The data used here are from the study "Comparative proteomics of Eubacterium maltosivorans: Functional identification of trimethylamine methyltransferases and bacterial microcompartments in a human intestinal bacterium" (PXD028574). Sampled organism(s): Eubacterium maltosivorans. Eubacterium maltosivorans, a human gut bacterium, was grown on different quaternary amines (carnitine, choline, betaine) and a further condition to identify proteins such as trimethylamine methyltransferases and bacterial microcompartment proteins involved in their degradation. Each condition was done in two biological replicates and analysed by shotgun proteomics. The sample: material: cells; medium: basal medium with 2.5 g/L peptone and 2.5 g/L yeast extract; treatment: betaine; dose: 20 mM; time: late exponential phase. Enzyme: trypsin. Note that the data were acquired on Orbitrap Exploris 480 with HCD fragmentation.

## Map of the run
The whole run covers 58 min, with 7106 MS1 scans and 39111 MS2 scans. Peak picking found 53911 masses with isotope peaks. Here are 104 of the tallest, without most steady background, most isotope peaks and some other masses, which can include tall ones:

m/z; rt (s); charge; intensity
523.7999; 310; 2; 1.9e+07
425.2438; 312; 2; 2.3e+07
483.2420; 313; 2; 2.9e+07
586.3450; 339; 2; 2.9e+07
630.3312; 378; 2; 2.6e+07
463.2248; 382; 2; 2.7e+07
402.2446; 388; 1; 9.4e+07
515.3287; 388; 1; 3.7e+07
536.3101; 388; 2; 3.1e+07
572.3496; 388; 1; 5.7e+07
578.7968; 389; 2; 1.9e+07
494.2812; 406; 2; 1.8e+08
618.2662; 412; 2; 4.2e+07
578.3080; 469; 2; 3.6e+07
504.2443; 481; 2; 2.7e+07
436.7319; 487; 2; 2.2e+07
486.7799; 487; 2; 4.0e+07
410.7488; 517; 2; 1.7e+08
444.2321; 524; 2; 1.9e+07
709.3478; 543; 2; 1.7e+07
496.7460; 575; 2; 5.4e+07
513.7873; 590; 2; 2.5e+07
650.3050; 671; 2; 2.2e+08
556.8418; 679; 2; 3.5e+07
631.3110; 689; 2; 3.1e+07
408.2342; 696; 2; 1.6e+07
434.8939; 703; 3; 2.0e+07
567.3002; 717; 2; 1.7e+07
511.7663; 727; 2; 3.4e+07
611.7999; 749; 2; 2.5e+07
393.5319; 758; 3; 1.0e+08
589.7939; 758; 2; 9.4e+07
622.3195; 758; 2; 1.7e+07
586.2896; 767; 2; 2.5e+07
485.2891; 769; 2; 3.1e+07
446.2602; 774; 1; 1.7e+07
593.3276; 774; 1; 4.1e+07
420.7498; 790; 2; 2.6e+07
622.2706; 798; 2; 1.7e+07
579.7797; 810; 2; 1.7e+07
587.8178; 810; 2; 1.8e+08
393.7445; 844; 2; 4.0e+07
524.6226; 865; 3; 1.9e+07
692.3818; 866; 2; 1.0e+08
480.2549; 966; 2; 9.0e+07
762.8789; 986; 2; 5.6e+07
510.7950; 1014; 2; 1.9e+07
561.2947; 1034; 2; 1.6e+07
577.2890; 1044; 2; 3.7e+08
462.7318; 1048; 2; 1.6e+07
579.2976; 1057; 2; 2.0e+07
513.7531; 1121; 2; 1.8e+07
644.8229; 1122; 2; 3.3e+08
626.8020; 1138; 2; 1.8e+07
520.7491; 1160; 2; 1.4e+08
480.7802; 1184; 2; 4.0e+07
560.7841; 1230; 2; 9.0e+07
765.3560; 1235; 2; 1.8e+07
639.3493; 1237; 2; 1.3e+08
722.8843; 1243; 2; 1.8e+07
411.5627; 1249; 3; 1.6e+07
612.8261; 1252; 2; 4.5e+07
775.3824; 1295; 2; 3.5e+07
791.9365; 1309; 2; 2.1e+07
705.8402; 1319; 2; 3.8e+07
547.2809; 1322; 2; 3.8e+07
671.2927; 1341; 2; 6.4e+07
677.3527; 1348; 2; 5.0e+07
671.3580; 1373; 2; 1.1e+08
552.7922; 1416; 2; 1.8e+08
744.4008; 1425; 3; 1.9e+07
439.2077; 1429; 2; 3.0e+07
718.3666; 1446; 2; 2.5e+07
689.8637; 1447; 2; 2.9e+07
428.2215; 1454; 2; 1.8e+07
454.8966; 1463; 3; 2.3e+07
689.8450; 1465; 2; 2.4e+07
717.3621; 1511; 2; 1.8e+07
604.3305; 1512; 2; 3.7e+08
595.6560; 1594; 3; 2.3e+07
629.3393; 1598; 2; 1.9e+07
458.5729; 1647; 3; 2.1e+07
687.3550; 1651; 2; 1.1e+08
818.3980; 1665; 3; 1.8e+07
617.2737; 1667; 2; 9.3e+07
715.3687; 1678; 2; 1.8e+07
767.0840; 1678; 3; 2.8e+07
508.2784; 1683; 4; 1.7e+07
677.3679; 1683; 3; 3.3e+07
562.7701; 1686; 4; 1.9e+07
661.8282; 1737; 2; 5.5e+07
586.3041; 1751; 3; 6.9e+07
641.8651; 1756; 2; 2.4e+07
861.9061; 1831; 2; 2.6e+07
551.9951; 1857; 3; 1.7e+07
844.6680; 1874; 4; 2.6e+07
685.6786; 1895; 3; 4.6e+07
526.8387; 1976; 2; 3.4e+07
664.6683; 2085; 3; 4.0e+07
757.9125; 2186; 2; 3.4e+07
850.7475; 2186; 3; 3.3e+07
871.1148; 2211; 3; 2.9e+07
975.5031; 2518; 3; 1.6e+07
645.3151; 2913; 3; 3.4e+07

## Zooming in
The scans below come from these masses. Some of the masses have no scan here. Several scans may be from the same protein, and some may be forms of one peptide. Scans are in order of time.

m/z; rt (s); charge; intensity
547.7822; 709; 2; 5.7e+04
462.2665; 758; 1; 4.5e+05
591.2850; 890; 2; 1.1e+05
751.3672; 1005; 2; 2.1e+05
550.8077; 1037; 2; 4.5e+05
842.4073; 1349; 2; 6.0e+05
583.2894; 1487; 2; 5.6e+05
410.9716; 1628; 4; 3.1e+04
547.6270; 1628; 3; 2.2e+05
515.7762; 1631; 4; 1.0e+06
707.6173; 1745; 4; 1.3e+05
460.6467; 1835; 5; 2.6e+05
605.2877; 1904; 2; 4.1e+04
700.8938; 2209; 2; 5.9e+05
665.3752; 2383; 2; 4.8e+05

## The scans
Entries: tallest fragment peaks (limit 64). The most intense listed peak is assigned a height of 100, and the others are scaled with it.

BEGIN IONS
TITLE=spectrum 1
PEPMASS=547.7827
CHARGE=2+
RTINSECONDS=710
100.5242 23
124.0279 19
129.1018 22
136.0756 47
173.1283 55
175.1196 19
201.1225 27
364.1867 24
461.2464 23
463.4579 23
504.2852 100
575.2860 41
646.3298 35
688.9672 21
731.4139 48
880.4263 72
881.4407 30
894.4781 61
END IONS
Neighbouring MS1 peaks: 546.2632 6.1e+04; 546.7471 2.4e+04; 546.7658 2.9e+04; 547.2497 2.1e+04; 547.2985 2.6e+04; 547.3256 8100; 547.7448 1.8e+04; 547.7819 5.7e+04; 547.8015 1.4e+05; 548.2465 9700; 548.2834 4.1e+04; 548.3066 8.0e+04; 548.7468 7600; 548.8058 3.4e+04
Peak assignments:
175.1196	y1
461.2464	y4
575.2860	y5
646.3298	y6
880.4263	y8
ID: LTSFANATNR [99%]
From: Chromosome segregation protein SMC (CPZ25_018105, A0A4P9CD47)

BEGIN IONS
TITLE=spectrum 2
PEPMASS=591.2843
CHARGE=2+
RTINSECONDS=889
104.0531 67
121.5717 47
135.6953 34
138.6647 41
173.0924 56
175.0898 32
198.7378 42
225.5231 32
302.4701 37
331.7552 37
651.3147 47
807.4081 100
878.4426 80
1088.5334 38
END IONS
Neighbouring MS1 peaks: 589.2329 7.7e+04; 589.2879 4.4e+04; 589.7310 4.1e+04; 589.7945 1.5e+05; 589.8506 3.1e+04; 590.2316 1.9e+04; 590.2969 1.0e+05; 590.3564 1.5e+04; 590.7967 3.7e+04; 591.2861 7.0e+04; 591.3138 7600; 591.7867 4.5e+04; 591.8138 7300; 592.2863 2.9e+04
Peak assignments:
651.3147	y5
807.4081	y7
878.4426	y8
173.0924	b2
104.0531	M immonium
ID: TAMAGVM[Oxidation]SEIR [90%]
From: Small ribosomal subunit protein bS21 (rpsU, A0A4P9CBJ1)

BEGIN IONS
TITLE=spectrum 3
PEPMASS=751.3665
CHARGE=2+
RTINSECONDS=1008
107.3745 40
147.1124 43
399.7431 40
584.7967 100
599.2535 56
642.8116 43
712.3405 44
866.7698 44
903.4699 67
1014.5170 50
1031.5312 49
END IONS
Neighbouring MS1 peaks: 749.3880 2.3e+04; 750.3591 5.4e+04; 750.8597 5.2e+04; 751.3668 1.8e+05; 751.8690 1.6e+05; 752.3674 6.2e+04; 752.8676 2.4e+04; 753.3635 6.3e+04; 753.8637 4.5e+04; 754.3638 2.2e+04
Peak assignments:
147.1124	y1
903.4699	y8
1031.5312	y9
584.7967	y10++
599.2535	b5
712.3405	b6
1014.5170	y9-NH3
ID: AFDHQLLDQSAEK [90%]
From: Small ribosomal subunit protein uS10 (rpsJ, A0A4P9C8C3)

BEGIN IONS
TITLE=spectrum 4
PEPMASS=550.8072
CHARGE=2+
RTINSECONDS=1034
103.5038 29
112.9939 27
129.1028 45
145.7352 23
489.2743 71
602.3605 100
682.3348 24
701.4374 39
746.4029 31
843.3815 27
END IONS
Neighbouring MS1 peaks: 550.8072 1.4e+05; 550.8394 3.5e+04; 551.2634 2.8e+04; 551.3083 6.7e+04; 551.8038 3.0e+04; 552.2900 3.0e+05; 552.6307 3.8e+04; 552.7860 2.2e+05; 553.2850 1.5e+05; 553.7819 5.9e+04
Peak assignments:
489.2743	y5
602.3605	y6
701.4374	y7
129.1028	a2
ID: VGDQVIGSIGR [90%]
From: D-aminoacyl-tRNA deacylase (dtd, A0A4P9CCH8)

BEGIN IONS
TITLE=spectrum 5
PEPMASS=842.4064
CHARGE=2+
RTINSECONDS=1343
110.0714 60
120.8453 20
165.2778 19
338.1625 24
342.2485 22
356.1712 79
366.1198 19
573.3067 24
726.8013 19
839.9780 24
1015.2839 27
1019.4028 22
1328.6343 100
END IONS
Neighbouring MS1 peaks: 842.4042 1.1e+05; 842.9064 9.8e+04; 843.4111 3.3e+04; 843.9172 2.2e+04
Peak assignments:
573.3067	y5
1328.6343	y12
356.1712	b3
338.1625	b3-H2O
110.0714	H immonium
ID: AFHPDDSIIDVQGNR [60%]
From: 3-deoxy-7-phosphoheptulonate synthase (aroF, A0A4P9C9W5), if the peptide is right

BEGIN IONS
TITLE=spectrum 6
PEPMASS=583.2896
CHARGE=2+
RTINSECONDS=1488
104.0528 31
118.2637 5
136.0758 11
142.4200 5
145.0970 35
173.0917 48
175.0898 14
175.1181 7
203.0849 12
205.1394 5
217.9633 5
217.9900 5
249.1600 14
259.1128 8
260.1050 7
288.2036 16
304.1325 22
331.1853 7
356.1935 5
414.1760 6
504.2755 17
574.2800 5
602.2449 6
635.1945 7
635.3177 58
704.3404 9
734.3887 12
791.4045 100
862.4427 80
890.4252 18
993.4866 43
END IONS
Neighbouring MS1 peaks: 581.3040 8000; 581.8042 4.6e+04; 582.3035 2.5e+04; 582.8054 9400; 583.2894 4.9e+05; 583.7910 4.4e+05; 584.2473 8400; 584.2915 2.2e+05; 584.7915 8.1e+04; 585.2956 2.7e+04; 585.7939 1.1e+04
Against scan 2, the neutral mass is about 15.99 Da lighter. Recurring here: that scan's b2. Shifted by that mass: that scan's y5 to 635.3177, y7 to 791.4045, y8 to 862.4427.
Peak assignments:
175.1181	y1
288.2036	y2
504.2755	y4
635.3177	y5
734.3887	y6
791.4045	y7
862.4427	y8
993.4866	y9
173.0917	b2
304.1325	b3
414.1760	b5-H2O
145.0970	a2
574.2800	p-H2O++
175.0898	internal-AM-CO
203.0849	internal-AM
260.1050	internal-MAG
104.0528	M immonium
ID: TAMAGVMSEIR [99%]
From: Small ribosomal subunit protein bS21 (rpsU, A0A4P9CBJ1)

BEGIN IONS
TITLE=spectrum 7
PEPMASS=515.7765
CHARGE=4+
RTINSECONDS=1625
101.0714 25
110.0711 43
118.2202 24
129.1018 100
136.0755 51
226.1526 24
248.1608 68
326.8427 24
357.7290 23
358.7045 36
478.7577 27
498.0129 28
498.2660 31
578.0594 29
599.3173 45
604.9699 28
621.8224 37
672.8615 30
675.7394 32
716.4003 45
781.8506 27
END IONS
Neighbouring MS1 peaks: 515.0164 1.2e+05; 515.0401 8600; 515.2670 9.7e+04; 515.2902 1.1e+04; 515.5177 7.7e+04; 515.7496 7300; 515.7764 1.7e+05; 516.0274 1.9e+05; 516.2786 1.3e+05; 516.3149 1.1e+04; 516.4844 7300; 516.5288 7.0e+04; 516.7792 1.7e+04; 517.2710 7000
Peak assignments:
248.1608	y2
716.4003	y6
358.7045	y6++
621.8224	y10++
599.3173	b11++
672.8615	b12++
604.9699	b16+++
129.1018	y1-H2O
101.0714	a2
110.0711	H immonium
136.0755	Y immonium
ID: AGYKDGILHLEFPKNETK [60%]
From: Hsp20/alpha crystallin family protein (CPZ25_011040, A0A4P9CAI0), if the peptide is right

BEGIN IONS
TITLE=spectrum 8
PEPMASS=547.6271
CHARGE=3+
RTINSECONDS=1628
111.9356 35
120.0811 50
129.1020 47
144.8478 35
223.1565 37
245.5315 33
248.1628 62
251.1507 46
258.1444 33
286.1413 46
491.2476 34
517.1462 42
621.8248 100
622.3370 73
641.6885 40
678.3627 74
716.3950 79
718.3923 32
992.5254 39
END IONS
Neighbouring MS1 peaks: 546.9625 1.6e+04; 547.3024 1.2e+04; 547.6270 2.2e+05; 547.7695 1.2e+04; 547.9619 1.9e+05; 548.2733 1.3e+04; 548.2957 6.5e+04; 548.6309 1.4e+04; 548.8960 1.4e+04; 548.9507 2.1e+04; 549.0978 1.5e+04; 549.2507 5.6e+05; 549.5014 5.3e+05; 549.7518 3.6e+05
Peak assignments:
248.1628	y2
491.2476	y4
716.3950	y6
621.8248	y10++
678.3627	y11++
286.1413	b3
129.1020	y1-H2O
258.1444	a3
223.1565	internal-LH-CO
251.1507	internal-LH
120.0811	F immonium
ID: DGILHLEFPKNETK [90%]
From: Hsp20/alpha crystallin family protein (CPZ25_011040, A0A4P9CAI0)

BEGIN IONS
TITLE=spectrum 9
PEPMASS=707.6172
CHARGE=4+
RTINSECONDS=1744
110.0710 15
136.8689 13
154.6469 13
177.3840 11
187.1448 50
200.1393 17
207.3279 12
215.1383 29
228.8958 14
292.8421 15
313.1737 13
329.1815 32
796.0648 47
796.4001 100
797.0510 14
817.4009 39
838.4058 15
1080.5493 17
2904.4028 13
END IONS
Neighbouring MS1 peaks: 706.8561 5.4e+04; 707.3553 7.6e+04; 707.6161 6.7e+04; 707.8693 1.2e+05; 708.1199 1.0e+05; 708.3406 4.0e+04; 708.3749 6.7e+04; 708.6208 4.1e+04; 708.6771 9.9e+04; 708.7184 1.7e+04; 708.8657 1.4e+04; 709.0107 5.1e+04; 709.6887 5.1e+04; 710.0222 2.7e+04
Peak assignments: no assignments
ID: unidentified

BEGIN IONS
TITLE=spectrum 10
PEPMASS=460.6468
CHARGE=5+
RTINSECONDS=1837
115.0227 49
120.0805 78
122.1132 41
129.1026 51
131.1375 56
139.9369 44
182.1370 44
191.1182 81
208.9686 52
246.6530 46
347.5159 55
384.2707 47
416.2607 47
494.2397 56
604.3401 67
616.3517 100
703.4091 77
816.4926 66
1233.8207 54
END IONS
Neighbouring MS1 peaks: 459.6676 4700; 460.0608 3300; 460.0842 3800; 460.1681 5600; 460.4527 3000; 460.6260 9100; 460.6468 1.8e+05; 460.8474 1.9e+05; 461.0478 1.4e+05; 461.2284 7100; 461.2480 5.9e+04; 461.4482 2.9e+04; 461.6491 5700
Peak assignments:
604.3401	y5
703.4091	y6
816.4926	y7
616.3517	y11++
191.1182	a2
494.2397	internal-DHQL
120.0805	F immonium
ID: AFDHQLLDQSAEKIVETAKR [60%]
From: Small ribosomal subunit protein uS10 (rpsJ, A0A4P9C8C3), if the peptide is right

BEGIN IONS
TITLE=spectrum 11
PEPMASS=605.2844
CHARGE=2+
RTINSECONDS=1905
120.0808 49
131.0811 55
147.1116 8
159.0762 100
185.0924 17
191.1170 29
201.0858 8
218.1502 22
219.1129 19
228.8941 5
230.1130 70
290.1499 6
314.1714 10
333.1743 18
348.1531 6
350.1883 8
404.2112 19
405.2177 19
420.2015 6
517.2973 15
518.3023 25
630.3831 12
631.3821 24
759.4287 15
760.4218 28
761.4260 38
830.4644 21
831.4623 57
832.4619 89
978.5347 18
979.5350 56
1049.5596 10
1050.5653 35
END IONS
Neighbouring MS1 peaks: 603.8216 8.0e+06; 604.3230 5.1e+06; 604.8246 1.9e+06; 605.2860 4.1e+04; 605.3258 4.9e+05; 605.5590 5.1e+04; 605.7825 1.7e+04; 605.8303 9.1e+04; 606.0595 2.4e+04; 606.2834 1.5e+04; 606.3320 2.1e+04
Peak assignments: no assignments
ID: no confident match
Seems to contain ions of: SAAFAEILADAK (2+), giving y1 147.1116, b2 159.0762, y2 218.1502, b3 230.1130, y3 333.1743, y4 404.2112, y5 517.2973, y6 630.3831, y7 759.4287, y8 830.4644

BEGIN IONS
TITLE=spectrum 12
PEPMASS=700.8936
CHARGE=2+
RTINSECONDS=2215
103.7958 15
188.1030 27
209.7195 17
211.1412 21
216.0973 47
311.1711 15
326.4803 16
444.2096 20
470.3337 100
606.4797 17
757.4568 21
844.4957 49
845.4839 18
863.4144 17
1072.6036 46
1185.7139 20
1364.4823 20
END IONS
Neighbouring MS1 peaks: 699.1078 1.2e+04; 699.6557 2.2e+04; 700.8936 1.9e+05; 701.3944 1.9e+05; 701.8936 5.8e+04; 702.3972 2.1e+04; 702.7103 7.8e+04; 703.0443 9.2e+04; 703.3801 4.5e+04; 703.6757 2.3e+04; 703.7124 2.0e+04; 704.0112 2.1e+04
Peak assignments:
470.3337	y4
757.4568	y6
844.4957	y7
1072.6036	y9
216.0973	b2
444.2096	b4
311.1711	b3-H2O
188.1030	a2
ID: NTLDLSC[Propionamide]IPLLK [75%]
From: 3-deoxy-7-phosphoheptulonate synthase (aroF, A0A4P9C9W5), if the peptide is right

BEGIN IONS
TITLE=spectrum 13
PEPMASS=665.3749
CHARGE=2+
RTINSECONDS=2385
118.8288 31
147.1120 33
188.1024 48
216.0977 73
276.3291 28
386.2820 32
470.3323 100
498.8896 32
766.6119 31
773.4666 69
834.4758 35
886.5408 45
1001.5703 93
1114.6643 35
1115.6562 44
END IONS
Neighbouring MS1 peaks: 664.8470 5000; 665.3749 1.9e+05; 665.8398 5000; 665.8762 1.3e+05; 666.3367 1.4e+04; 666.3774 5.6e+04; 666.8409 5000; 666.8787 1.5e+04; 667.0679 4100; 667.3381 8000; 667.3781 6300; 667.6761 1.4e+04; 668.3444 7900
Peak assignments:
147.1120	y1
470.3323	y4
773.4666	y7
886.5408	y8
1001.5703	y9
1114.6643	y10
216.0977	b2
188.1024	a2
ID: NTLDLSCIPLLK [99%]
From: 3-deoxy-7-phosphoheptulonate synthase (aroF, A0A4P9C9W5)

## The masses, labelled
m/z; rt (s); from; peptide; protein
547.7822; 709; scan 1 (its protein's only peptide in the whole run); LTSFANATNR; Chromosome segregation protein SMC (A0A4P9CD47) (rests on one peptide)
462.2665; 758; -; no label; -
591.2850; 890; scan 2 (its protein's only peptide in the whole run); TAMAGVM[Oxidation]SEIR; rpsU (rests on one peptide)
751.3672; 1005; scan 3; AFDHQLLDQSAEK; rpsJ
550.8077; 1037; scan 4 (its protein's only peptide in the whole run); VGDQVIGSIGR; dtd (rests on one peptide)
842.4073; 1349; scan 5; AFHPDDSIIDVQGNR (uncertain); aroF, if the peptide is right
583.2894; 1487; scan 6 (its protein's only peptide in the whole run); TAMAGVMSEIR; rpsU (rests on one peptide)
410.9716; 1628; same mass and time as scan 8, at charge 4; DGILHLEFPKNETK; Hsp20/alpha crystallin family protein (A0A4P9CAI0)
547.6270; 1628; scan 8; DGILHLEFPKNETK; Hsp20/alpha crystallin family protein (A0A4P9CAI0)
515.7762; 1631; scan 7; AGYKDGILHLEFPKNETK (uncertain); Hsp20/alpha crystallin family protein (A0A4P9CAI0), if the peptide is right
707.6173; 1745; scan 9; no label; -
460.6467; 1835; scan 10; AFDHQLLDQSAEKIVETAKR (uncertain); rpsJ, if the peptide is right
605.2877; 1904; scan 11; no label; -
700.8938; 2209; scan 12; NTLDLSC[Propionamide]IPLLK (uncertain); aroF, if the peptide is right
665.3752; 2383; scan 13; NTLDLSCIPLLK; aroF